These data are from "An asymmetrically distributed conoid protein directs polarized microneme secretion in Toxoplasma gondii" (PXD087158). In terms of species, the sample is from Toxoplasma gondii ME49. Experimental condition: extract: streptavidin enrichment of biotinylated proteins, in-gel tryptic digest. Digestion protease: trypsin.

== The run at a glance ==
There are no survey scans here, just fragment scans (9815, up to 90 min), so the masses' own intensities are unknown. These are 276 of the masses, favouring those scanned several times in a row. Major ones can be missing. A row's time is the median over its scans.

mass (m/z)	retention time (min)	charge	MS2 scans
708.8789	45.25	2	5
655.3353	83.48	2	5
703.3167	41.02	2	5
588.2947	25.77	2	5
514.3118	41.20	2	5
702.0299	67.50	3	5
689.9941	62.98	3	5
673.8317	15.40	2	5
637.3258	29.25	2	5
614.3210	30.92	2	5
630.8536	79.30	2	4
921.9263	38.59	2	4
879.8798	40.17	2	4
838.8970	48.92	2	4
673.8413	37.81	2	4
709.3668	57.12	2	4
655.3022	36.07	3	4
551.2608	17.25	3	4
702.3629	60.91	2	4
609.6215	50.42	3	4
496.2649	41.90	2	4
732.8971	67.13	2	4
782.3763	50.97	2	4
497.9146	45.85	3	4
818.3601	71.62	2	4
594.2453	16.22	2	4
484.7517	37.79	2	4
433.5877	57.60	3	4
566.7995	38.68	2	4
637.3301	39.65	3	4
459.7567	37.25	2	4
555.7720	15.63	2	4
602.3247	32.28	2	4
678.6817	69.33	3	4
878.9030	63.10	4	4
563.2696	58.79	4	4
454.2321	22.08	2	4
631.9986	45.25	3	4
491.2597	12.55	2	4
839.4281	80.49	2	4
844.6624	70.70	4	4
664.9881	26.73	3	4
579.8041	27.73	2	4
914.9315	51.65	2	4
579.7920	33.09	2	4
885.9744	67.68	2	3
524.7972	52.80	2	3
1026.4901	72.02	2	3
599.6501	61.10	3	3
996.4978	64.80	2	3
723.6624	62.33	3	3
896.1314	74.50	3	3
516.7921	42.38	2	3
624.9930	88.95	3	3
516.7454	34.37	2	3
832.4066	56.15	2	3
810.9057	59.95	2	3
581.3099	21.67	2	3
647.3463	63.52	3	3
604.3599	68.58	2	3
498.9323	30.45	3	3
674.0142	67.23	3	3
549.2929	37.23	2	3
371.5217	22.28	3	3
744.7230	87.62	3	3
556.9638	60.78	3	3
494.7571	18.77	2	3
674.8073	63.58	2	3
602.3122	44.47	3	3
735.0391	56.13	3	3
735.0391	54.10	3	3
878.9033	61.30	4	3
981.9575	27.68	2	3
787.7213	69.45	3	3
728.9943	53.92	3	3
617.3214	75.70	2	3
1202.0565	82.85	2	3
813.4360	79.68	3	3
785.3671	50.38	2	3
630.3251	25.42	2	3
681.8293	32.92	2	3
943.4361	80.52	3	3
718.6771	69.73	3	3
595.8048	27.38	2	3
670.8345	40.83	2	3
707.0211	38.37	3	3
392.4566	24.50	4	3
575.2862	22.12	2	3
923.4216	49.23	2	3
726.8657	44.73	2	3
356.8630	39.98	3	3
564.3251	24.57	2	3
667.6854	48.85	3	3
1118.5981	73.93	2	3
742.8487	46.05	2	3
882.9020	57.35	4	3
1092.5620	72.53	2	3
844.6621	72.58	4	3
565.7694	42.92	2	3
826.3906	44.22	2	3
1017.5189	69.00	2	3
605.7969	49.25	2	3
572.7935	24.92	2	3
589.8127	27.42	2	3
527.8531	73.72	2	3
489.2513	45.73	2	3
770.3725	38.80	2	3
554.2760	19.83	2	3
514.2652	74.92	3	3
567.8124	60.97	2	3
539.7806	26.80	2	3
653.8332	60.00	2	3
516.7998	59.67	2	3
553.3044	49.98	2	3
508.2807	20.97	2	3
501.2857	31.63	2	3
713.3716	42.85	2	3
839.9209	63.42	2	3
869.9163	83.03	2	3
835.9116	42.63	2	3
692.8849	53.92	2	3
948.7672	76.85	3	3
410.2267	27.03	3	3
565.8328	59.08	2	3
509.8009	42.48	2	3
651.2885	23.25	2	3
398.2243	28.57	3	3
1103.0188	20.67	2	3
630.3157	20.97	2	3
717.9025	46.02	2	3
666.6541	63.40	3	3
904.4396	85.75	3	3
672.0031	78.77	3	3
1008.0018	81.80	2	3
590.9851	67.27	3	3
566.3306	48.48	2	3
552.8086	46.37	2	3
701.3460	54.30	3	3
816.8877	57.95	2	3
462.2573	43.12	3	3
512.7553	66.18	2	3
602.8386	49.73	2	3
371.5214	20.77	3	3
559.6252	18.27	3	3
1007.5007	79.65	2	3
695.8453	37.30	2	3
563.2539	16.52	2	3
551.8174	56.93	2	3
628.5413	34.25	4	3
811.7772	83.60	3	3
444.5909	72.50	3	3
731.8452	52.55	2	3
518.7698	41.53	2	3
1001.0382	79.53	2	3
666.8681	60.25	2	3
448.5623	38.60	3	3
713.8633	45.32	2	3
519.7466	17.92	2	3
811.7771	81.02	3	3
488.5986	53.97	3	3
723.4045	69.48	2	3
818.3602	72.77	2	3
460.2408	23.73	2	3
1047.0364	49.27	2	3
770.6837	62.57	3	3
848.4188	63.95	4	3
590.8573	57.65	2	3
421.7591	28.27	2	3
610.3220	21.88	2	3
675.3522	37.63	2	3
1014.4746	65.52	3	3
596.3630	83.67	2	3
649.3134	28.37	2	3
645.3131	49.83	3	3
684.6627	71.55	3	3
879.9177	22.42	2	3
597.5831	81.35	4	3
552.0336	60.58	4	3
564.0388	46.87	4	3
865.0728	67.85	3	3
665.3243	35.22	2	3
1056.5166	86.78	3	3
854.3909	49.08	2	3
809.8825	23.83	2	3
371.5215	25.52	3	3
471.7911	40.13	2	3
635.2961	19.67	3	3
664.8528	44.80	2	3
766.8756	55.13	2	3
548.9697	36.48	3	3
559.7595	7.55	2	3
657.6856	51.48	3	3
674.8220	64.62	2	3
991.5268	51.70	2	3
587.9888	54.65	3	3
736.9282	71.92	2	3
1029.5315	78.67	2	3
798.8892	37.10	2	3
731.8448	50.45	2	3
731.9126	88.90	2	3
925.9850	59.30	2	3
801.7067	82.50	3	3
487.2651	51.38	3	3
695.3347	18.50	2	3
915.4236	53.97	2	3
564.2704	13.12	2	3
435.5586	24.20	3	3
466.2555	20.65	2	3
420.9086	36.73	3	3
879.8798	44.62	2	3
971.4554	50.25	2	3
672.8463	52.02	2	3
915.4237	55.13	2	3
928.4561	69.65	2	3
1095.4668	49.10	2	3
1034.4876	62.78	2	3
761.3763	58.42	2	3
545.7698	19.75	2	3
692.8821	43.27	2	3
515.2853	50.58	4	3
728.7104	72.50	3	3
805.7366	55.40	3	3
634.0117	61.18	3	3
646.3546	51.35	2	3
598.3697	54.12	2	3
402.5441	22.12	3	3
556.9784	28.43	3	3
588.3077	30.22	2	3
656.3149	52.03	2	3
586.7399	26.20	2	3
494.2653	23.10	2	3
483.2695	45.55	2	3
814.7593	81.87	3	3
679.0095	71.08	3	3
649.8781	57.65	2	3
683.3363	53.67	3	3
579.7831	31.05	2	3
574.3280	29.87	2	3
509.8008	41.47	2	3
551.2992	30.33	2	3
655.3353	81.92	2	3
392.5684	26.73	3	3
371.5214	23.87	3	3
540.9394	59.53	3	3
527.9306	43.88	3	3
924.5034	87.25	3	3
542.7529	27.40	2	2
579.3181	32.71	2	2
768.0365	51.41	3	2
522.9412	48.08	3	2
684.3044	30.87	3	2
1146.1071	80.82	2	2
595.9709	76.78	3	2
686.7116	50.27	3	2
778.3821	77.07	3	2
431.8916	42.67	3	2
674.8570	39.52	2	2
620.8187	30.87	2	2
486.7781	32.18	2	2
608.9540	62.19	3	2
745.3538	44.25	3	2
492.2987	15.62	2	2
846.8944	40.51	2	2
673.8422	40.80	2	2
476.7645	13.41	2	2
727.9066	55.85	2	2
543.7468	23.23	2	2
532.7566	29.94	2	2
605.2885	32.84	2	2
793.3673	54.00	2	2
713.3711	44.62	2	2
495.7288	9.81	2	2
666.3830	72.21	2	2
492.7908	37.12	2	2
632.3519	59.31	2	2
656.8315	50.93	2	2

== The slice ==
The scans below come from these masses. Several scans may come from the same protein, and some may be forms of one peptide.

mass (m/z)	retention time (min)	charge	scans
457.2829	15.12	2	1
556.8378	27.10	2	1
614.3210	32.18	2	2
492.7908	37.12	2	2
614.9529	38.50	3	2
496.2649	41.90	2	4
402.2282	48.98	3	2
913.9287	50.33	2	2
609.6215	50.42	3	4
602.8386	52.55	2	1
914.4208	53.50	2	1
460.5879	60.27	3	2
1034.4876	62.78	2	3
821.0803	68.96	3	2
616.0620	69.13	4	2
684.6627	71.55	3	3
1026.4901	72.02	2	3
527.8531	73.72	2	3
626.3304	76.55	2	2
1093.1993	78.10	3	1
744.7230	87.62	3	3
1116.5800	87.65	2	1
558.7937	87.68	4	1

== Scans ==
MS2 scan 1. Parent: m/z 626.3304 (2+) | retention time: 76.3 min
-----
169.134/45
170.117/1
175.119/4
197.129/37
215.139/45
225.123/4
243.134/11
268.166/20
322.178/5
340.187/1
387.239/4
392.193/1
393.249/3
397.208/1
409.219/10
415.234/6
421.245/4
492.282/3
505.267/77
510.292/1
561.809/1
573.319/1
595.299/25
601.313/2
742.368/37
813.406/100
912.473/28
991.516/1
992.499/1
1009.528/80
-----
Putative peptide: EIPVAFWSFR [0.99]
From: Acetyl-CoA carboxylase ACC1 (TGRH88_000360, A0A7J6KFZ0)
Assignments:
| m/z | ion |
|---|---|
| 175.119 | y1 |
| 409.219 | y3 |
| 595.299 | y4 |
| 742.368 | y5 |
| 813.406 | y6 |
| 912.473 | y7 |
| 1009.528 | y8 |
| 505.267 | y8^2 |
| 561.809 | y9^2 |
| 243.134 | b2 |
| 340.187 | b3 |
| 510.292 | b5 |
| 392.193 | y3-17 |
| 991.516 | y8-18 |
| 992.499 | y8-17 |
| 225.123 | b2-18 |
| 322.178 | b3-18 |
| 421.245 | b4-18 |
| 492.282 | b5-18 |
| 215.139 | a2 |
| 169.134 | internal PV-28 |
| 197.129 | internal PV |
| 268.166 | internal PVA |
| 415.234 | internal PVAF |
| 601.313 | internal PVAFW |

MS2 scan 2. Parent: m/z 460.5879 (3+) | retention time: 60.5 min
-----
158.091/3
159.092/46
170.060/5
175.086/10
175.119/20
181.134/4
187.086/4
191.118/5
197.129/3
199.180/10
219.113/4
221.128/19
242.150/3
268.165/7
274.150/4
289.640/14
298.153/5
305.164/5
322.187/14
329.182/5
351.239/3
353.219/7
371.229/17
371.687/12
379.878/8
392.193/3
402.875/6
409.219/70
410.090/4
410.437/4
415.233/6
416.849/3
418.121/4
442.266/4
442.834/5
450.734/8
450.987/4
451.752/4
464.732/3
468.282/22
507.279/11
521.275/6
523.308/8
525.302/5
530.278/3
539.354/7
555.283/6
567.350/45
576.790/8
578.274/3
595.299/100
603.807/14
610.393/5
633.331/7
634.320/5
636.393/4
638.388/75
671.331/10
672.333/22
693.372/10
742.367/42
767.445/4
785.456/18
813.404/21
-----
Relative to scan 1, this peptide measures about 128.10 Da heavier. Recurring here: that scan's y1, y3, y4, y5 and y6. Moved by the same mass: scan 1's b2 to 371.229 (b3 here), b3 to 468.282 (b4 here), b5 to 638.388 (b6 here).
Putative peptide: KEIPVAFWSFR [0.99]
From: Acetyl-CoA carboxylase ACC1 (TGRH88_000360, A0A7J6KFZ0)
Assignments:
| m/z | ion |
|---|---|
| 175.119 | y1 |
| 322.187 | y2 |
| 409.219 | y3 |
| 595.299 | y4 |
| 298.153 | y4^2 |
| 742.367 | y5 |
| 371.687 | y5^2 |
| 813.404 | y6 |
| 371.229 | b3 |
| 468.282 | b4 |
| 567.350 | b5 |
| 638.388 | b6 |
| 785.456 | b7 |
| 158.091 | y1-17 |
| 305.164 | y2-17 |
| 392.193 | y3-17 |
| 578.274 | y4-17 |
| 289.640 | y4-17^2 |
| 353.219 | b3-18 |
| 767.445 | b7-18 |
| 521.275 | b9-17^2 |
| 539.354 | a5 |
| 610.393 | a6 |
| 191.118 | internal AF-28 |
| 197.129 | internal PV |
| 219.113 | internal AF |
| 268.165 | internal PVA |
| 415.233 | internal PVAF |
| 159.092 | imm. W |

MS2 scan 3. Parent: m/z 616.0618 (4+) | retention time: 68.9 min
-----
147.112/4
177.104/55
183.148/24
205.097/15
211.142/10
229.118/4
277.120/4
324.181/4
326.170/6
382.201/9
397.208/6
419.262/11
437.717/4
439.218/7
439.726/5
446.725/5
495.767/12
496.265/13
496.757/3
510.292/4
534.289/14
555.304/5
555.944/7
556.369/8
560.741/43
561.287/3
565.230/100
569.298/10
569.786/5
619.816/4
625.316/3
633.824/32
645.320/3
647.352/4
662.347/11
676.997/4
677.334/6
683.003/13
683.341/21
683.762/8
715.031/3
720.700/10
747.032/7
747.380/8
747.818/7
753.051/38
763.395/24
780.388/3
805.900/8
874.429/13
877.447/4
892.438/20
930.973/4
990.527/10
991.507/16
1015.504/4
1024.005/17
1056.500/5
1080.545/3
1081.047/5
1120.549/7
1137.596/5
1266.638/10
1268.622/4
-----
Putative peptide: GFPIDALHTELFEVETQDGSKK [0.99]
From: Acetyl-CoA carboxylase ACC1 (TGRH88_000360, A0A7J6KFZ0)
Assignments:
| m/z | ion |
|---|---|
| 147.112 | y1 |
| 419.262 | y4 |
| 534.289 | y5 |
| 662.347 | y6 |
| 763.395 | y7 |
| 382.201 | y7^2 |
| 892.438 | y8 |
| 446.725 | y8^2 |
| 991.507 | y9 |
| 1120.549 | y10 |
| 805.900 | y14^2 |
| 874.429 | y15^2 |
| 930.973 | y16^2 |
| 1024.005 | y18^2 |
| 683.003 | y18^3 |
| 1080.545 | y19^2 |
| 720.700 | y19^3 |
| 753.051 | y20^3 |
| 205.097 | b2 |
| 645.320 | y6-17 |
| 437.717 | y8-18^2 |
| 177.104 | a2 |
| 183.148 | internal PI-28 |
| 211.142 | internal PI |
| 229.118 | internal ID |
| 277.120 | internal FE |
| 326.170 | internal PID |
| 397.208 | internal PIDA |
| 510.292 | internal PIDAL |
| 647.352 | internal PIDALH |
| 683.341 | y18^3 iso1 |
| 1081.047 | y19^2 iso1 |

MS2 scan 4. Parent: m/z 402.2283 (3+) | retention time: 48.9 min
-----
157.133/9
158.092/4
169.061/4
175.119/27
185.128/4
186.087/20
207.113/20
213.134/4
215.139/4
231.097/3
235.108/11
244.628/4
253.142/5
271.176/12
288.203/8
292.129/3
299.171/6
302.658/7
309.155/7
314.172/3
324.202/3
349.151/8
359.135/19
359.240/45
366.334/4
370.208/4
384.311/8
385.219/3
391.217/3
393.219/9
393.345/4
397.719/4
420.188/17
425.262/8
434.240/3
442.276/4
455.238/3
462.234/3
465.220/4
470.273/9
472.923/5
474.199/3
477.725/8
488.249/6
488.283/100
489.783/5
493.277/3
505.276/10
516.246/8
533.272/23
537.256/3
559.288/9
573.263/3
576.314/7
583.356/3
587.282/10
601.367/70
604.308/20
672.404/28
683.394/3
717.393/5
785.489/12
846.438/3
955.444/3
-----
Putative peptide: AYGQIALEAIR [0.99]
From: Acetyl-CoA carboxylase ACC1 (TGRH88_000360, A0A7J6KFZ0)
Assignments:
| m/z | ion |
|---|---|
| 175.119 | y1 |
| 288.203 | y2 |
| 359.240 | y3 |
| 488.283 | y4 |
| 601.367 | y5 |
| 672.404 | y6 |
| 785.489 | y7 |
| 235.108 | b2 |
| 292.129 | b3 |
| 420.188 | b4 |
| 533.272 | b5 |
| 604.308 | b6 |
| 717.393 | b7 |
| 846.438 | b8 |
| 158.092 | y1-17 |
| 271.176 | y2-17 |
| 470.273 | y4-18 |
| 583.356 | y5-18 |
| 516.246 | b5-17 |
| 587.282 | b6-17 |
| 207.113 | a2 |
| 505.276 | a5 |
| 576.314 | a6 |
| 157.133 | internal IA-28 |
| 185.128 | internal IA |
| 186.087 | internal GQ |
| 299.171 | internal GQI |
| 314.172 | internal ALE |
| 349.151 | internal YGQ |
| 370.208 | internal GQIA |
| 462.234 | internal YGQI |

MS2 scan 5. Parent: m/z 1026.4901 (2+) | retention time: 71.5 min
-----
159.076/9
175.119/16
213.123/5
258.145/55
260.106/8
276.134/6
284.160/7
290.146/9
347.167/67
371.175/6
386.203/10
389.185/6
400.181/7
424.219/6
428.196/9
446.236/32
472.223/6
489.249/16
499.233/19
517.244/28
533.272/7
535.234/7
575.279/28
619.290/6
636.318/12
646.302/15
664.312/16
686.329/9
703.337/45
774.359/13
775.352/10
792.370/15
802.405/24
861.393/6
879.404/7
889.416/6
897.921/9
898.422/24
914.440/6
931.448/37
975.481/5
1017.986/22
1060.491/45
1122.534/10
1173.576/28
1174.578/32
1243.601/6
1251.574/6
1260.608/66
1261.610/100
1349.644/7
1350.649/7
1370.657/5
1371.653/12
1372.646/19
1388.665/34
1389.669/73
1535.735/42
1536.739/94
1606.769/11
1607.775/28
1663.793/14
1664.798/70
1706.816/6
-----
Putative peptide: TGVMGAFQSLEEVQEVGDR [0.99]
From: Acetyl-CoA carboxylase ACC1 (TGRH88_000360, A0A7J6KFZ0)
Assignments:
| m/z | ion |
|---|---|
| 175.119 | y1 |
| 290.146 | y2 |
| 347.167 | y3 |
| 446.236 | y4 |
| 575.279 | y5 |
| 703.337 | y6 |
| 802.405 | y7 |
| 931.448 | y8 |
| 1060.491 | y9 |
| 1173.576 | y10 |
| 1260.608 | y11 |
| 1388.665 | y12 |
| 1535.735 | y13 |
| 1663.793 | y15 |
| 897.921 | y16^2 |
| 159.076 | b2 |
| 258.145 | b3 |
| 389.185 | b4 |
| 517.244 | b6 |
| 664.312 | b7 |
| 792.370 | b8 |
| 879.404 | b9 |
| 1349.644 | b13 |
| 1370.657 | y12-18 |
| 686.329 | y12-17^2 |
| 371.175 | b4-18 |
| 428.196 | b5-18 |
| 499.233 | b6-18 |
| 646.302 | b7-18 |
| 774.359 | b8-18 |
| 775.352 | b8-17 |
| 861.393 | b9-18 |
| 489.249 | a6 |
| 636.318 | a7 |
| 260.106 | internal MGA |
| 276.134 | internal FQ |
| 1174.578 | y10 iso1 |
| 1261.610 | y11 iso1 |
| 1350.649 | b13 iso1 |

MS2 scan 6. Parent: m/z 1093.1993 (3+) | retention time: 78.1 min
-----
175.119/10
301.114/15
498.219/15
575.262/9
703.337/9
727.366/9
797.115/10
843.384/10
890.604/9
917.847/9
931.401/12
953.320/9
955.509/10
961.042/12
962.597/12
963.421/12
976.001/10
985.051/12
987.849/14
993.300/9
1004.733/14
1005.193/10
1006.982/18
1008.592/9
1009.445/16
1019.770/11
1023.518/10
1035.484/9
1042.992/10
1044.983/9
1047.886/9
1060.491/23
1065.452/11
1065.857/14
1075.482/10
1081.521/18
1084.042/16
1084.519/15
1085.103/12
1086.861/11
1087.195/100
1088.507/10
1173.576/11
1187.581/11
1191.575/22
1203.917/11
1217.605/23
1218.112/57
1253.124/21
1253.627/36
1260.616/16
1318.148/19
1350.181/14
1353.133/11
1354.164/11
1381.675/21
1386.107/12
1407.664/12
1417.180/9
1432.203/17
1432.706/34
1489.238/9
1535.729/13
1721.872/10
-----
Putative peptide: QGDLTGAEAPLRTGVM(ox)GAFQSLEEVQEVGDR at M+1 [0.90]
From: Acetyl-CoA carboxylase ACC1 (TGRH88_000360, A0A7J6KFZ0)
Assignments:
| m/z | ion |
|---|---|
| 175.119 | y1 |
| 703.337 | y6 |
| 1060.491 | y9 |
| 1173.576 | y10 |
| 1260.616 | y11 |
| 1535.729 | y13 |
| 1217.605 | y22^2 |
| 1253.124 | y23^2 |
| 1381.675 | y26^2 |
| 1432.203 | y27^2 |
| 301.114 | b3 |
| 843.384 | b9 |
| 498.219 | b5-17 |
| 1407.664 | b27-17^2 |
| 1086.861 | parent-18^3 |
| 1087.195 | parent-17^3 |
| 1218.112 | y22^2 iso1 |
| 1253.627 | y23^2 iso1 |
| 1432.706 | y27^2 iso1 |

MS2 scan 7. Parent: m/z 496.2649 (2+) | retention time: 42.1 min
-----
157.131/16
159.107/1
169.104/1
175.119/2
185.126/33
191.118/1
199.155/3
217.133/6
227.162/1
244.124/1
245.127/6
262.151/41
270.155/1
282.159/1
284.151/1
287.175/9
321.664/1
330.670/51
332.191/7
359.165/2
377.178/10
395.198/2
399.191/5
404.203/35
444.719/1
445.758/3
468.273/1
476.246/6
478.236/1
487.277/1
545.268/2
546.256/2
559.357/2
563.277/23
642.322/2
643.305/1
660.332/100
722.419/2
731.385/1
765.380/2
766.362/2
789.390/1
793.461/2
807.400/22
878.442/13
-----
Putative peptide: LAFPSVDSR [0.99]
From: Acetyl-CoA carboxylase ACC1 (TGRH88_000360, A0A7J6KFZ0)
Assignments:
| m/z | ion |
|---|---|
| 175.119 | y1 |
| 262.151 | y2 |
| 377.178 | y3 |
| 476.246 | y4 |
| 563.277 | y5 |
| 660.332 | y6 |
| 330.670 | y6^2 |
| 807.400 | y7 |
| 404.203 | y7^2 |
| 878.442 | y8 |
| 185.126 | b2 |
| 245.127 | y2-17 |
| 359.165 | y3-18 |
| 545.268 | y5-18 |
| 546.256 | y5-17 |
| 642.322 | y6-18 |
| 643.305 | y6-17 |
| 321.664 | y6-18^2 |
| 789.390 | y7-18 |
| 395.198 | y7-18^2 |
| 157.131 | a2 |

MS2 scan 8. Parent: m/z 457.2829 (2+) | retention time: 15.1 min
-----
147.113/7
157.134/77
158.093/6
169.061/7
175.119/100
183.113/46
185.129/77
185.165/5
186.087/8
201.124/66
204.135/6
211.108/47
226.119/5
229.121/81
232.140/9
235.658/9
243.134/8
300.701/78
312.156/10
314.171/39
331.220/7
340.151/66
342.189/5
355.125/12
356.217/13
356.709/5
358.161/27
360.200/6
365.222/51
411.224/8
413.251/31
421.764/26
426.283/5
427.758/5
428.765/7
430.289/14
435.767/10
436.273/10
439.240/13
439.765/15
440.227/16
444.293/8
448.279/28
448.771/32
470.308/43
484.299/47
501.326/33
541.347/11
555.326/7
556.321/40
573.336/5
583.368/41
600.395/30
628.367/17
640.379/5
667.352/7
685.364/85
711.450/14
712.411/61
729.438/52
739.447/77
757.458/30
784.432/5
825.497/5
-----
Putative peptide: ALEVAVRR [0.99]
From: Acetyl-CoA carboxylase ACC1 (TGRH88_000360, A0A7J6KFZ0)
Assignments:
| m/z | ion |
|---|---|
| 175.119 | y1 |
| 331.220 | y2 |
| 430.289 | y3 |
| 501.326 | y4 |
| 600.395 | y5 |
| 300.701 | y5^2 |
| 729.438 | y6 |
| 365.222 | y6^2 |
| 421.764 | y7^2 |
| 185.129 | b2 |
| 314.171 | b3 |
| 739.447 | b7 |
| 158.093 | y1-17 |
| 484.299 | y4-17 |
| 583.368 | y5-17 |
| 712.411 | y6-17 |
| 356.217 | y6-18^2 |
| 356.709 | y6-17^2 |
| 825.497 | y7-17 |
| 413.251 | y7-17^2 |
| 157.134 | a2 |
| 711.450 | a7 |
| 448.279 | parent-18^2 |
| 448.771 | parent-17^2 |
| 243.134 | internal LE |
| 426.283 | internal VAVR |

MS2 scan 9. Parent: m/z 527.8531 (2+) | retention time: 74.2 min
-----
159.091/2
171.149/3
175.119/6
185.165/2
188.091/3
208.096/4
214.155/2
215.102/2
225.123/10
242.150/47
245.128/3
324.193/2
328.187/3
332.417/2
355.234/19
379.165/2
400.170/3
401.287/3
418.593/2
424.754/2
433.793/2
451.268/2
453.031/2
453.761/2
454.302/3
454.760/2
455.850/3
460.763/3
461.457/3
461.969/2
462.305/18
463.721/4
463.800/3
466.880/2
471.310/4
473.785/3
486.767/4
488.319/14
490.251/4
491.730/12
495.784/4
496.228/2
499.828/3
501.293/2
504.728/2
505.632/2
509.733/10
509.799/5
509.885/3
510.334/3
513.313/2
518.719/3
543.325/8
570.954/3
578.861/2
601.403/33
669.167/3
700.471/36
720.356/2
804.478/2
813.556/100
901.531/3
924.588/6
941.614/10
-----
Putative peptide: IQLVLSLLR [0.99]
From: Acetyl-CoA carboxylase ACC1 (TGRH88_000360, A0A7J6KFZ0)
Assignments:
| m/z | ion |
|---|---|
| 175.119 | y1 |
| 401.287 | y3 |
| 488.319 | y4 |
| 601.403 | y5 |
| 700.471 | y6 |
| 813.556 | y7 |
| 941.614 | y8 |
| 471.310 | y8^2 |
| 242.150 | b2 |
| 355.234 | b3 |
| 454.302 | b4 |
| 924.588 | y8-17 |
| 462.305 | y8-18^2 |
| 225.123 | b2-17 |
| 214.155 | a2 |

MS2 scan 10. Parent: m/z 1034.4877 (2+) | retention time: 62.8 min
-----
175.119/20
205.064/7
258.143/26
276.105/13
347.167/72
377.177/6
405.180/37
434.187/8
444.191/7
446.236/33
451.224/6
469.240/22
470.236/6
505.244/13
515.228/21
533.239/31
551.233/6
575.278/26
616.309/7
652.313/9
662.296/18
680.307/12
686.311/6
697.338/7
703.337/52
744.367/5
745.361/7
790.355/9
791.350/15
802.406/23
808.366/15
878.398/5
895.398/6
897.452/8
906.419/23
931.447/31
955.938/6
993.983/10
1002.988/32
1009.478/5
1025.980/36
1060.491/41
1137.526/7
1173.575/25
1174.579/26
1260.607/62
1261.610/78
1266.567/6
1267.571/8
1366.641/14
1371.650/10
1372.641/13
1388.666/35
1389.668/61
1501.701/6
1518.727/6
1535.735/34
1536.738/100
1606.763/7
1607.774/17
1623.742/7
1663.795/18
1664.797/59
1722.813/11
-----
Relative to scan 5, the neutral mass is about 16.00 Da heavier. Recurring here: scan 5's y7, y8, y9, y10, y11, y12, y13 and y15. Moved by the same mass: scan 5's b4 to 405.180, b6 to 533.239, b7 to 680.307, b8 to 808.366, b9 to 895.398.
Putative peptide: TGVM(ox)GAFQSLEEVQEVGDR [0.99]
From: Acetyl-CoA carboxylase ACC1 (TGRH88_000360, A0A7J6KFZ0)
Assignments:
| m/z | ion |
|---|---|
| 175.119 | y1 |
| 347.167 | y3 |
| 446.236 | y4 |
| 575.278 | y5 |
| 703.337 | y6 |
| 802.406 | y7 |
| 931.447 | y8 |
| 1060.491 | y9 |
| 1173.575 | y10 |
| 1260.607 | y11 |
| 1388.666 | y12 |
| 1535.735 | y13 |
| 1606.763 | y14 |
| 1663.795 | y15 |
| 258.143 | b3 |
| 405.180 | b4 |
| 533.239 | b6 |
| 680.307 | b7 |
| 808.366 | b8 |
| 895.398 | b9 |
| 1137.526 | b11 |
| 1266.567 | b12 |
| 686.311 | y6-17 |
| 1371.650 | y12-17 |
| 444.191 | b5-18 |
| 469.240 | b6-64 |
| 515.228 | b6-18 |
| 616.309 | b7-64 |
| 662.296 | b7-18 |
| 744.367 | b8-64 |
| 790.355 | b8-18 |
| 505.244 | a6 |
| 652.313 | a7 |
| 1025.980 | parent-17^2 |
| 205.064 | internal M(ox)G |
| 1174.579 | y10 iso1 |
| 1261.610 | y11 iso1 |
| 1267.571 | b12 iso1 |

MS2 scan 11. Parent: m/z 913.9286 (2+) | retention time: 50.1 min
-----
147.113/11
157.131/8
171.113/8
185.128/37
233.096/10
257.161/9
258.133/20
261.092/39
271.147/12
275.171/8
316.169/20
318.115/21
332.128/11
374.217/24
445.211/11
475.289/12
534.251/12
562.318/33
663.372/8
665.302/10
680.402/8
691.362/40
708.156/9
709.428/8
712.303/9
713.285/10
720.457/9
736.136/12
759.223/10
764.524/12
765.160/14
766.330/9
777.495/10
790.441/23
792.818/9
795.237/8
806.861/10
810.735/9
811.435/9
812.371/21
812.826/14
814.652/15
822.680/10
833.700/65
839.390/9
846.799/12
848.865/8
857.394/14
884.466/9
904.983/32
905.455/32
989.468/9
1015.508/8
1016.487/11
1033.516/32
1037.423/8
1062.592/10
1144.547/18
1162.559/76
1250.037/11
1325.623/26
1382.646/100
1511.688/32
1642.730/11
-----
Putative peptide: LAMEGYEQDVESTVQK [0.99]
From: Acetyl-CoA carboxylase ACC1 (TGRH88_000360, A0A7J6KFZ0)
Assignments:
| m/z | ion |
|---|---|
| 147.113 | y1 |
| 275.171 | y2 |
| 475.289 | y4 |
| 562.318 | y5 |
| 691.362 | y6 |
| 905.455 | y8 |
| 1033.516 | y9 |
| 1162.559 | y10 |
| 1325.623 | y11 |
| 1382.646 | y12 |
| 1511.688 | y13 |
| 1642.730 | y14 |
| 857.394 | y15^2 |
| 185.128 | b2 |
| 316.169 | b3 |
| 445.211 | b4 |
| 665.302 | b6 |
| 1037.423 | b9 |
| 257.161 | y2-18 |
| 1015.508 | y9-18 |
| 1016.487 | y9-17 |
| 1144.547 | y10-18 |
| 848.865 | y15-17^2 |
| 157.131 | a2 |
| 233.096 | internal ME-28 |
| 261.092 | internal ME |
| 332.128 | internal AME |

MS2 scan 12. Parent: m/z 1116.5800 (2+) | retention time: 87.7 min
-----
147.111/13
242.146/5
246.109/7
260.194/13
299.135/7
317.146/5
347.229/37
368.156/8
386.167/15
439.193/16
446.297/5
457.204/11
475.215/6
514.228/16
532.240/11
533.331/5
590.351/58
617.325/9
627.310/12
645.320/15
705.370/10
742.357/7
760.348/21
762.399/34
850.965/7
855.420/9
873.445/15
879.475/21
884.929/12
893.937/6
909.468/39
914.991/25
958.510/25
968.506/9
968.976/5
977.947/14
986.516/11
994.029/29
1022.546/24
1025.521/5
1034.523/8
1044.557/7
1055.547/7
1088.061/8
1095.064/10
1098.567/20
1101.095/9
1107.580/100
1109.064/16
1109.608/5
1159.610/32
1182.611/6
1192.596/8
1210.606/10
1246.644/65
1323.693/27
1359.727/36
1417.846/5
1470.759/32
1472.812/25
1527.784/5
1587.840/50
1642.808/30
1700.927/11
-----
Putative peptide: SGTASAGIDLLSHLFGDGSVSLK [0.99]
From: Acetyl-CoA carboxylase ACC1 (TGRH88_000360, A0A7J6KFZ0)
Assignments:
| m/z | ion |
|---|---|
| 147.111 | y1 |
| 260.194 | y2 |
| 347.229 | y3 |
| 446.297 | y4 |
| 533.331 | y5 |
| 590.351 | y6 |
| 762.399 | y8 |
| 909.468 | y9 |
| 1022.546 | y10 |
| 1159.610 | y11 |
| 1246.644 | y12 |
| 1359.727 | y13 |
| 1472.812 | y14 |
| 1587.840 | y15 |
| 1700.927 | y16 |
| 850.965 | y16^2 |
| 879.475 | y17^2 |
| 914.991 | y18^2 |
| 958.510 | y19^2 |
| 994.029 | y20^2 |
| 1044.557 | y21^2 |
| 246.109 | b3 |
| 317.146 | b4 |
| 475.215 | b6 |
| 532.240 | b7 |
| 645.320 | b8 |
| 760.348 | b9 |
| 986.516 | b11 |
| 1210.606 | b13 |
| 1323.693 | b14 |
| 1470.759 | b15 |
| 1527.784 | b16 |
| 1642.808 | b17 |
| 893.937 | b19^2 |
| 299.135 | b4-18 |
| 386.167 | b5-18 |
| 457.204 | b6-18 |
| 514.228 | b7-18 |
| 627.310 | b8-18 |
| 855.420 | b10-18 |
| 968.506 | b11-18 |
| 1055.547 | b12-18 |
| 1192.596 | b13-18 |
| 884.929 | b19-18^2 |
| 1034.523 | b22-18^2 |
| 617.325 | a8 |
| 1182.611 | a13 |
| 1107.580 | parent-18^2 |

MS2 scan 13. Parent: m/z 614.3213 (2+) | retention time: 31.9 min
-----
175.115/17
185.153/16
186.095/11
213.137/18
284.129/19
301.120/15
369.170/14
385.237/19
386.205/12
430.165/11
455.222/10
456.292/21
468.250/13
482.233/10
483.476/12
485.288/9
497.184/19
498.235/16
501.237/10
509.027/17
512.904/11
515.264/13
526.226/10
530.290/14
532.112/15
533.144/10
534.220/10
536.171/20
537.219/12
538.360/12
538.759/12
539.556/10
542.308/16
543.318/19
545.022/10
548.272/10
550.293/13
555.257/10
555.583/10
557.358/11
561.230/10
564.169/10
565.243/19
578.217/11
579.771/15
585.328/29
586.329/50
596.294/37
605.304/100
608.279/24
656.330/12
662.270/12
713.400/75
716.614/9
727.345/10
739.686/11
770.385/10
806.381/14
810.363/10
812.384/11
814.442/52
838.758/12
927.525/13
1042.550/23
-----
Putative peptide: QGDLTGAEAPLR [0.99]
From: Acetyl-CoA carboxylase ACC1 (TGRH88_000360, A0A7J6KFZ0)
Assignments:
| m/z | ion |
|---|---|
| 456.292 | y4 |
| 713.400 | y7 |
| 814.442 | y8 |
| 927.525 | y9 |
| 1042.550 | y10 |
| 550.293 | y11^2 |

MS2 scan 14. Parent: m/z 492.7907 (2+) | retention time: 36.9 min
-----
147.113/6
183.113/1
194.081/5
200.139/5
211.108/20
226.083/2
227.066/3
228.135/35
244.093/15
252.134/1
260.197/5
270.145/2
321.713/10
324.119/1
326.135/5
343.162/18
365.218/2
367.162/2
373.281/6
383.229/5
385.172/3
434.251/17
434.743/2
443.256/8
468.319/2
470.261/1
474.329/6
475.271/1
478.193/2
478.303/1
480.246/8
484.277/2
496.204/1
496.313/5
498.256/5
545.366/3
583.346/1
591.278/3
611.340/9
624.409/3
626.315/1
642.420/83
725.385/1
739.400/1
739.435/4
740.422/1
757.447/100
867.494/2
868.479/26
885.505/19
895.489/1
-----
Putative peptide: VQDPATLLK [0.99]
From: Acetyl-CoA carboxylase ACC1 (TGRH88_000360, A0A7J6KFZ0)
Assignments:
| m/z | ion |
|---|---|
| 147.113 | y1 |
| 260.197 | y2 |
| 373.281 | y3 |
| 474.329 | y4 |
| 545.366 | y5 |
| 642.420 | y6 |
| 321.713 | y6^2 |
| 757.447 | y7 |
| 885.505 | y8 |
| 443.256 | y8^2 |
| 228.135 | b2 |
| 343.162 | b3 |
| 725.385 | b7 |
| 624.409 | y6-18 |
| 739.435 | y7-18 |
| 740.422 | y7-17 |
| 867.494 | y8-18 |
| 868.479 | y8-17 |
| 434.251 | y8-18^2 |
| 434.743 | y8-17^2 |
| 211.108 | b2-17 |
| 326.135 | b3-17 |
| 200.139 | a2 |
| 484.277 | parent-17^2 |
| 244.093 | internal QD |
| 252.134 | internal PAT-18 |
| 270.145 | internal PAT |
| 383.229 | internal PATL |
| 385.172 | internal DPAT |
| 496.313 | internal PATLL |

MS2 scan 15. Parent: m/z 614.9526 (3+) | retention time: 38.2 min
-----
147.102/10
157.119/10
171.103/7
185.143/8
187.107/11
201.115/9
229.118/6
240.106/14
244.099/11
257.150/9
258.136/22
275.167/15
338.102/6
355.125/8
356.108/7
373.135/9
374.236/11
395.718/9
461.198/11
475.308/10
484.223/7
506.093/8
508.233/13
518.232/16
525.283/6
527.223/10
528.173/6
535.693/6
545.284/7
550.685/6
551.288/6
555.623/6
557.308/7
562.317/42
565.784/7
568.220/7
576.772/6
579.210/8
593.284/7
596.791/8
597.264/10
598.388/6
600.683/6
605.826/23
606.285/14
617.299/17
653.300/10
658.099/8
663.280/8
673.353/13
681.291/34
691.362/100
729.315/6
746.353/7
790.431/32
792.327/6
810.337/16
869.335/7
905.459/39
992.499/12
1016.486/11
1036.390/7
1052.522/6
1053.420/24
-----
Relative to scan 11, this peptide measures about 15.99 Da heavier. Shared peaks include that scan's y2, y5, y6 and y8. Shifted by that mass: scan 11's b4 to 461.198, b6 to 681.291, b9 to 1053.420.
Putative peptide: LAM(ox)EGYEQDVESTVQK [0.99]
From: Acetyl-CoA carboxylase ACC1 (TGRH88_000360, A0A7J6KFZ0)
Assignments:
| m/z | ion |
|---|---|
| 275.167 | y2 |
| 374.236 | y3 |
| 562.317 | y5 |
| 691.362 | y6 |
| 790.431 | y7 |
| 395.718 | y7^2 |
| 905.459 | y8 |
| 461.198 | b4 |
| 518.232 | b5 |
| 681.291 | b6 |
| 810.337 | b7 |
| 1053.420 | b9 |
| 545.284 | y5-17 |
| 673.353 | y6-18 |
| 1016.486 | y9-17 |
| 663.280 | b6-18 |
| 792.327 | b7-18 |
| 1036.390 | b9-17 |
| 653.300 | a6 |
| 229.118 | internal VE |
| 355.125 | internal EQD-18 |
| 373.135 | internal EQD |

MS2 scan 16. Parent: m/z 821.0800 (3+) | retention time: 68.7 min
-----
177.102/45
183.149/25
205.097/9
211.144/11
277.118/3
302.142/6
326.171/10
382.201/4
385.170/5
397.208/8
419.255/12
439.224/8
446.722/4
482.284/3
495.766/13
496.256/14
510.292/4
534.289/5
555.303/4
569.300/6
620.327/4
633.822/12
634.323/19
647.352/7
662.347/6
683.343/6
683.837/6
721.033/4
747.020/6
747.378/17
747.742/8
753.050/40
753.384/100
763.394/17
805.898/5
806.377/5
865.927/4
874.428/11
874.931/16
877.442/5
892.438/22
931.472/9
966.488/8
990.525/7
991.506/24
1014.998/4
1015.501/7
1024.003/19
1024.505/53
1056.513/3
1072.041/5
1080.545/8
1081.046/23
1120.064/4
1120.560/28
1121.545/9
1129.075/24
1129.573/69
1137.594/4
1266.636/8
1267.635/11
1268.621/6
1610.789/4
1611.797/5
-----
The same neutral mass as scan 3, at another charge and at about the same time. The peaks in common include that scan's y8, y8^2, y9, y14^2, y15^2, y18^2, y19^2 and y20^3.
Putative peptide: GFPIDALHTELFEVETQDGSKK [0.99]
From: Acetyl-CoA carboxylase ACC1 (TGRH88_000360, A0A7J6KFZ0)
Assignments:
| m/z | ion |
|---|---|
| 534.289 | y5 |
| 662.347 | y6 |
| 763.394 | y7 |
| 382.201 | y7^2 |
| 892.438 | y8 |
| 446.722 | y8^2 |
| 991.506 | y9 |
| 496.256 | y9^2 |
| 1610.789 | y14 |
| 805.898 | y14^2 |
| 874.428 | y15^2 |
| 966.488 | y17^2 |
| 1024.003 | y18^2 |
| 1080.545 | y19^2 |
| 1129.075 | y20^2 |
| 753.050 | y20^3 |
| 205.097 | b2 |
| 1014.998 | y18-18^2 |
| 1072.041 | y19-17^2 |
| 1120.064 | y20-18^2 |
| 177.102 | a2 |
| 326.171 | internal PID |
| 397.208 | internal PIDA |
| 510.292 | internal PIDAL |
| 647.352 | internal PIDALH |
| 753.384 | y20^3 iso1 |
| 874.931 | y15^2 iso1 |
| 1015.501 | y18-18^2 iso1 |
| 1611.797 | y14 iso1 |

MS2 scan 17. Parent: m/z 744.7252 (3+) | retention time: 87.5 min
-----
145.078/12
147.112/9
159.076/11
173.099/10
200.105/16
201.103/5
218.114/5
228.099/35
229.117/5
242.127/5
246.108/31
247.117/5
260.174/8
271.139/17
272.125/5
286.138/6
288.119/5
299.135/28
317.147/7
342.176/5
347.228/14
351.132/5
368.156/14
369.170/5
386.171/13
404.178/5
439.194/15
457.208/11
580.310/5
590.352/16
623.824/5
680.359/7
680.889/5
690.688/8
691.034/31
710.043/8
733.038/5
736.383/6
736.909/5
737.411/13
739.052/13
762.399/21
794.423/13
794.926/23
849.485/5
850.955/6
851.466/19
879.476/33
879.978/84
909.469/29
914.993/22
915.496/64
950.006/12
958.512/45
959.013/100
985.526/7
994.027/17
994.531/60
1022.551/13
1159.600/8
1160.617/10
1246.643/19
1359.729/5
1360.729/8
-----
The same neutral mass as scan 12, in a different charge state and at about the same time. Recurring here: scan 12's y11, y12, y13, y16^2, y17^2, y18^2, y19^2 and y20^2.
Putative peptide: SGTASAGIDLLSHLFGDGSVSLK [0.99]
From: Acetyl-CoA carboxylase ACC1 (TGRH88_000360, A0A7J6KFZ0)
Assignments:
| m/z | ion |
|---|---|
| 147.112 | y1 |
| 347.228 | y3 |
| 590.352 | y6 |
| 762.399 | y8 |
| 909.469 | y9 |
| 1022.551 | y10 |
| 1159.600 | y11 |
| 580.310 | y11^2 |
| 1246.643 | y12 |
| 623.824 | y12^2 |
| 1359.729 | y13 |
| 680.359 | y13^2 |
| 736.909 | y14^2 |
| 794.423 | y15^2 |
| 850.955 | y16^2 |
| 879.476 | y17^2 |
| 914.993 | y18^2 |
| 958.512 | y19^2 |
| 994.027 | y20^2 |
| 246.108 | b3 |
| 317.147 | b4 |
| 404.178 | b5 |
| 950.006 | y19-17^2 |
| 985.526 | y20-17^2 |
| 228.099 | b3-18 |
| 299.135 | b4-18 |
| 386.171 | b5-18 |
| 457.208 | b6-18 |
| 218.114 | a3 |
| 739.052 | parent-17^3 |
| 159.076 | internal GT |
| 229.117 | internal ID |
| 286.138 | internal GID |
| 794.926 | y15^2 iso1 |
| 959.013 | y19^2 iso1 |
| 1360.729 | y13 iso1 |

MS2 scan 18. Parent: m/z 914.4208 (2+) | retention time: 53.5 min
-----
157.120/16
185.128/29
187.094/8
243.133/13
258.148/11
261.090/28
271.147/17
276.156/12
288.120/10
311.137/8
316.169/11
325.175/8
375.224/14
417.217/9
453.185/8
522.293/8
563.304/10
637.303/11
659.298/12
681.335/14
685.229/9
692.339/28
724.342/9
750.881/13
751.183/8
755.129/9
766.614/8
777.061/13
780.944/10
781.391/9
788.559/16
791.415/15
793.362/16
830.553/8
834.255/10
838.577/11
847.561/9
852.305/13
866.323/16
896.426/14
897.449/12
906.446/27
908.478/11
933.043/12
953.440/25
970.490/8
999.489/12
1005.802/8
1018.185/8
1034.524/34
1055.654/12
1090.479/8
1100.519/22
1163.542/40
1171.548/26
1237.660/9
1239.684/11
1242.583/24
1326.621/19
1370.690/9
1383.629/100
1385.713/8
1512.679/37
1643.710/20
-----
Relative to scan 11, this peptide measures about 0.98 Da heavier. Recurring here: scan 11's b2 and b3. Shifted by that mass: scan 11's y2 to 276.156, y5 to 563.304, y8 to 906.446, y10 to 1163.542, y12 to 1383.629.
Putative peptide: LAMEGYEQDVESTVQ(deam)K [0.99]
From: Acetyl-CoA carboxylase ACC1 (TGRH88_000360, A0A7J6KFZ0)
Assignments:
| m/z | ion |
|---|---|
| 276.156 | y2 |
| 375.224 | y3 |
| 563.304 | y5 |
| 791.415 | y7 |
| 906.446 | y8 |
| 1163.542 | y10 |
| 1383.629 | y12 |
| 1512.679 | y13 |
| 1643.710 | y14 |
| 185.128 | b2 |
| 316.169 | b3 |

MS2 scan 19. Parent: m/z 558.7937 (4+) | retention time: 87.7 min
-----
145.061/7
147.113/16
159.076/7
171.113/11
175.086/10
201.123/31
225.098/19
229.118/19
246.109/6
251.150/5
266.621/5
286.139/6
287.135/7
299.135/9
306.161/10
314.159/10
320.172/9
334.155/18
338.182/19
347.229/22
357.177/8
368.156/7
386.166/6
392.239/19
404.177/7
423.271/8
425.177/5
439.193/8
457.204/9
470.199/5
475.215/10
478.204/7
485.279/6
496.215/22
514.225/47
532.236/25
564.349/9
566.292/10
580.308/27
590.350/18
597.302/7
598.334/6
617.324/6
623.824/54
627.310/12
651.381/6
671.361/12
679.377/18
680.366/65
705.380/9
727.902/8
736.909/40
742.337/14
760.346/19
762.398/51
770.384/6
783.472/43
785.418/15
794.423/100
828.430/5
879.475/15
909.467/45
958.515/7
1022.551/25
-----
Same neutral mass as scan 12, in a different charge state and at about the same time. Recurring here: scan 12's y1, y3, y6, y8, y9, y10, y17^2 and y19^2.
Putative peptide: SGTASAGIDLLSHLFGDGSVSLK [0.99]
From: Acetyl-CoA carboxylase ACC1 (TGRH88_000360, A0A7J6KFZ0)
Assignments:
| m/z | ion |
|---|---|
| 147.113 | y1 |
| 347.229 | y3 |
| 590.350 | y6 |
| 705.380 | y7 |
| 762.398 | y8 |
| 909.467 | y9 |
| 1022.551 | y10 |
| 580.308 | y11^2 |
| 623.824 | y12^2 |
| 680.366 | y13^2 |
| 736.909 | y14^2 |
| 794.423 | y15^2 |
| 879.475 | y17^2 |
| 958.515 | y19^2 |
| 145.061 | b2 |
| 246.109 | b3 |
| 404.177 | b5 |
| 475.215 | b6 |
| 532.236 | b7 |
| 760.346 | b9 |
| 671.361 | y13-18^2 |
| 727.902 | y14-18^2 |
| 785.418 | y15-18^2 |
| 299.135 | b4-18 |
| 386.166 | b5-18 |
| 457.204 | b6-18 |
| 514.225 | b7-18 |
| 627.310 | b8-18 |
| 742.337 | b9-18 |
| 159.076 | internal GT |
| 171.113 | internal GI |
| 201.123 | internal LS |
| 225.098 | internal SH |
| 229.118 | internal ID |
| 251.150 | internal HL |
| 286.139 | internal GID |
| 287.135 | internal ASAG |
| 320.172 | internal LSH-18 |
| 338.182 | internal LSH |
| 357.177 | internal AGID |

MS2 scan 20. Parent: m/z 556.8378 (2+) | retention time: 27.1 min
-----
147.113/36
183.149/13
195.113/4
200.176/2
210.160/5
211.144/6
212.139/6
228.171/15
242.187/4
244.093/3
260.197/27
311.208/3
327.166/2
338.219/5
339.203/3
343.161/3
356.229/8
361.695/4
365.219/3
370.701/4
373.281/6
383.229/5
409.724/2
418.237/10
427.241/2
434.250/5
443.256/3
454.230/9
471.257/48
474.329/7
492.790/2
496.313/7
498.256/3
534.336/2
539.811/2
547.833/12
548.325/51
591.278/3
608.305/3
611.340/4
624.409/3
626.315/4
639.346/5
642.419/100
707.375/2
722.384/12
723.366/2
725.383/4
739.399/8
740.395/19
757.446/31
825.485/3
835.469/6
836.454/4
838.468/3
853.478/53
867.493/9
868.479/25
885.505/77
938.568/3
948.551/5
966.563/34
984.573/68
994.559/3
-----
Compared with scan 14, this peptide measures about 128.09 Da heavier. Shared peaks include scan 14's y1, y2, y3, y4, y6, y7, y8 and y8^2. Shifted by that mass: that scan's b2 to 356.229 (b3 here), b3 to 471.257 (b4 here), b7 to 853.478 (b8 here).
Putative peptide: KVQDPATLLK [0.99]
From: Acetyl-CoA carboxylase ACC1 (TGRH88_000360, A0A7J6KFZ0)
Assignments:
| m/z | ion |
|---|---|
| 147.113 | y1 |
| 260.197 | y2 |
| 373.281 | y3 |
| 474.329 | y4 |
| 642.419 | y6 |
| 757.446 | y7 |
| 885.505 | y8 |
| 443.256 | y8^2 |
| 984.573 | y9 |
| 492.790 | y9^2 |
| 228.171 | b2 |
| 356.229 | b3 |
| 471.257 | b4 |
| 639.346 | b6 |
| 740.395 | b7 |
| 370.701 | b7^2 |
| 853.478 | b8 |
| 427.241 | b8^2 |
| 966.563 | b9 |
| 242.187 | y2-18 |
| 624.409 | y6-18 |
| 867.493 | y8-18 |
| 868.479 | y8-17 |
| 434.250 | y8-18^2 |
| 210.160 | b2-18 |
| 211.144 | b2-17 |
| 338.219 | b3-18 |
| 339.203 | b3-17 |
| 454.230 | b4-17 |
| 722.384 | b7-18 |
| 723.366 | b7-17 |
| 361.695 | b7-18^2 |
| 835.469 | b8-18 |
| 836.454 | b8-17 |
| 418.237 | b8-18^2 |
| 948.551 | b9-18 |
| 200.176 | a2 |
| 825.485 | a8 |
| 938.568 | a9 |
| 547.833 | parent-18^2 |
| 548.325 | parent-17^2 |
| 244.093 | internal QD |
| 343.161 | internal VQD |
| 383.229 | internal PATL |
| 496.313 | internal PATLL |

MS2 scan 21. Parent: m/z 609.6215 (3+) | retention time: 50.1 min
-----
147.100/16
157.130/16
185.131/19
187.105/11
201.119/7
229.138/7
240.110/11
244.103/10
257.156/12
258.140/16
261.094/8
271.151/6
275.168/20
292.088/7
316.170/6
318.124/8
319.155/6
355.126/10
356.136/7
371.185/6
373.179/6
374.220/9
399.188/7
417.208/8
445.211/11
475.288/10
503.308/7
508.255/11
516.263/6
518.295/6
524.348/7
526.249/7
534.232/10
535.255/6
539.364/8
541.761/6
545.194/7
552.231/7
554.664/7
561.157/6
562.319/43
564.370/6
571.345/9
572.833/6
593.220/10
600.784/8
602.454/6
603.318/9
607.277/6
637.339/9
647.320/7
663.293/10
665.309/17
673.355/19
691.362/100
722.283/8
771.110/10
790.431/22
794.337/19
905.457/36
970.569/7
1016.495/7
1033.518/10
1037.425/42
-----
Same neutral mass as scan 11, at another charge and at about the same time. Shared peaks include scan 11's b4, b9, y2, y4, y5, y6, y8 and y9.
Putative peptide: LAMEGYEQDVESTVQK [0.99]
From: Acetyl-CoA carboxylase ACC1 (TGRH88_000360, A0A7J6KFZ0)
Assignments:
| m/z | ion |
|---|---|
| 275.168 | y2 |
| 475.288 | y4 |
| 562.319 | y5 |
| 691.362 | y6 |
| 790.431 | y7 |
| 905.457 | y8 |
| 1033.518 | y9 |
| 185.131 | b2 |
| 316.170 | b3 |
| 445.211 | b4 |
| 794.337 | b7 |
| 1037.425 | b9 |
| 673.355 | y6-18 |
| 1016.495 | y9-17 |
| 508.255 | y9-18^2 |

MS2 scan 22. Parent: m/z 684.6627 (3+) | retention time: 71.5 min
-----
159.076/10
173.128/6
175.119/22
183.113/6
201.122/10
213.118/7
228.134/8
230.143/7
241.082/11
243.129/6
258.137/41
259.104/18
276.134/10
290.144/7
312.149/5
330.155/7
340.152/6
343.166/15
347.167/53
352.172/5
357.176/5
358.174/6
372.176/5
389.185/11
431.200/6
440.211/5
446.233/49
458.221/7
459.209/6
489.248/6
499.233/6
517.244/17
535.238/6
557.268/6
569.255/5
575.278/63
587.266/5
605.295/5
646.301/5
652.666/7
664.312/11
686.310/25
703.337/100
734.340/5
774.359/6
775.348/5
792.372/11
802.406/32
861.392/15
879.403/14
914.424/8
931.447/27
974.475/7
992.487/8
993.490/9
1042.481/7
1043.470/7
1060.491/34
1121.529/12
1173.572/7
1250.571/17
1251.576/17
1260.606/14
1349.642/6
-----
The same neutral mass as scan 5, in a different charge state and at about the same time. Recurring here: scan 5's y4, y5, y6, y7, y8, y9, y10 and y11.
Putative peptide: TGVMGAFQSLEEVQEVGDR [0.99]
From: Acetyl-CoA carboxylase ACC1 (TGRH88_000360, A0A7J6KFZ0)
Assignments:
| m/z | ion |
|---|---|
| 175.119 | y1 |
| 290.144 | y2 |
| 347.167 | y3 |
| 446.233 | y4 |
| 575.278 | y5 |
| 703.337 | y6 |
| 352.172 | y6^2 |
| 802.406 | y7 |
| 931.447 | y8 |
| 1060.491 | y9 |
| 1173.572 | y10 |
| 1260.606 | y11 |
| 159.076 | b2 |
| 389.185 | b4 |
| 517.244 | b6 |
| 664.312 | b7 |
| 792.372 | b8 |
| 879.403 | b9 |
| 992.487 | b10 |
| 1121.529 | b11 |
| 1250.571 | b12 |
| 1349.642 | b13 |
| 557.268 | y5-18 |
| 686.310 | y6-17 |
| 343.166 | y6-18^2 |
| 914.424 | y8-17 |
| 1042.481 | y9-18 |
| 1043.470 | y9-17 |
| 499.233 | b6-18 |
| 646.301 | b7-18 |
| 774.359 | b8-18 |
| 775.348 | b8-17 |
| 861.392 | b9-18 |
| 974.475 | b10-18 |
| 489.248 | a6 |
| 173.128 | internal SL-28 |
| 183.113 | internal SL-18 |
| 201.122 | internal SL |
| 228.134 | internal VQ |
| 276.134 | internal FQ |
| 357.176 | internal EVQ |
| 372.176 | internal LEE |
| 458.221 | internal QSLE |
| 459.209 | internal SLEE |
| 993.490 | b10 iso1 |
| 1251.576 | b12 iso1 |

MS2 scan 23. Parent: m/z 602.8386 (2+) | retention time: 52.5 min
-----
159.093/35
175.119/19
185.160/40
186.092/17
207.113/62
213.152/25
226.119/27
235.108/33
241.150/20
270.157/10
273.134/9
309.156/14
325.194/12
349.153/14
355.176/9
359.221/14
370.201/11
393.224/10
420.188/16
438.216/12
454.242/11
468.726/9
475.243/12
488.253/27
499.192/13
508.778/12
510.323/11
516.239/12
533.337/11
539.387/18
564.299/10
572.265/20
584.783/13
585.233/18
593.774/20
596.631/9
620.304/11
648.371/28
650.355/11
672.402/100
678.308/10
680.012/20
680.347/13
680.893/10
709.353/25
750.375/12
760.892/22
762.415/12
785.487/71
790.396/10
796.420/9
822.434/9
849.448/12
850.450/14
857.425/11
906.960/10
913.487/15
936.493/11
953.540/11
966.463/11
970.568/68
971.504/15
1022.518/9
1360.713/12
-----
Same neutral mass as scan 4, in a different charge state, but 4 min later. Shared peaks include scan 4's b2, b4, y1, y6 and y7.
Putative peptide: AYGQIALEAIR [0.90]
From: Acetyl-CoA carboxylase ACC1 (TGRH88_000360, A0A7J6KFZ0)
Assignments:
| m/z | ion |
|---|---|
| 175.119 | y1 |
| 672.402 | y6 |
| 785.487 | y7 |
| 970.568 | y9 |
| 235.108 | b2 |
| 420.188 | b4 |
| 953.540 | y9-17 |
| 207.113 | a2 |
| 349.153 | internal YGQ |

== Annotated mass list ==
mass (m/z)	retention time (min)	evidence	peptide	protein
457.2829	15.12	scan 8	ALEVAVRR	Acetyl-CoA carboxylase ACC1 (A0A7J6KFZ0)
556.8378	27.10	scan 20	KVQDPATLLK	Acetyl-CoA carboxylase ACC1 (A0A7J6KFZ0)
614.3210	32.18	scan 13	QGDLTGAEAPLR	Acetyl-CoA carboxylase ACC1 (A0A7J6KFZ0)
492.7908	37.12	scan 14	VQDPATLLK	Acetyl-CoA carboxylase ACC1 (A0A7J6KFZ0)
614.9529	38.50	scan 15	LAM(ox)EGYEQDVESTVQK	Acetyl-CoA carboxylase ACC1 (A0A7J6KFZ0)
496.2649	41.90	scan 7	LAFPSVDSR	Acetyl-CoA carboxylase ACC1 (A0A7J6KFZ0)
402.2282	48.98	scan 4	AYGQIALEAIR	Acetyl-CoA carboxylase ACC1 (A0A7J6KFZ0)
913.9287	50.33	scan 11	LAMEGYEQDVESTVQK	Acetyl-CoA carboxylase ACC1 (A0A7J6KFZ0)
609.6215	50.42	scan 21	LAMEGYEQDVESTVQK	Acetyl-CoA carboxylase ACC1 (A0A7J6KFZ0)
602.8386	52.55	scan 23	AYGQIALEAIR	Acetyl-CoA carboxylase ACC1 (A0A7J6KFZ0)
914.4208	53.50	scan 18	LAMEGYEQDVESTVQ(deam)K	Acetyl-CoA carboxylase ACC1 (A0A7J6KFZ0)
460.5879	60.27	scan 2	KEIPVAFWSFR	Acetyl-CoA carboxylase ACC1 (A0A7J6KFZ0)
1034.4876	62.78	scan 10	TGVM(ox)GAFQSLEEVQEVGDR	Acetyl-CoA carboxylase ACC1 (A0A7J6KFZ0)
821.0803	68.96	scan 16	GFPIDALHTELFEVETQDGSKK	Acetyl-CoA carboxylase ACC1 (A0A7J6KFZ0)
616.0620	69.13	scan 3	GFPIDALHTELFEVETQDGSKK	Acetyl-CoA carboxylase ACC1 (A0A7J6KFZ0)
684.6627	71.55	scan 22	TGVMGAFQSLEEVQEVGDR	Acetyl-CoA carboxylase ACC1 (A0A7J6KFZ0)
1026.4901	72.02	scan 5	TGVMGAFQSLEEVQEVGDR	Acetyl-CoA carboxylase ACC1 (A0A7J6KFZ0)
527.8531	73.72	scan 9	IQLVLSLLR	Acetyl-CoA carboxylase ACC1 (A0A7J6KFZ0)
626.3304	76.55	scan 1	EIPVAFWSFR	Acetyl-CoA carboxylase ACC1 (A0A7J6KFZ0)
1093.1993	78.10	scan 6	QGDLTGAEAPLRTGVM(ox)GAFQSLEEVQEVGDR at M+1	Acetyl-CoA carboxylase ACC1 (A0A7J6KFZ0)
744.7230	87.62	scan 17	SGTASAGIDLLSHLFGDGSVSLK	Acetyl-CoA carboxylase ACC1 (A0A7J6KFZ0)
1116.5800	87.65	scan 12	SGTASAGIDLLSHLFGDGSVSLK	Acetyl-CoA carboxylase ACC1 (A0A7J6KFZ0)
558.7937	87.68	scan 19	SGTASAGIDLLSHLFGDGSVSLK	Acetyl-CoA carboxylase ACC1 (A0A7J6KFZ0)

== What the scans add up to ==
- Scans 1, 2, 3, 4, 5, 6, 7, 8, 9, 10, 11, 12, 13, 14, 15, 16, 17, 18, 19, 20, 21, 22 and 23: 14 peptides of Acetyl-CoA carboxylase ACC1 (TGRH88_000360, A0A7J6KFZ0). These scans cover residues 1084-1108, 1153-1162, 1174-1182, 1214-1224, 1275-1305 and 1309-1371 of its 2600 residues.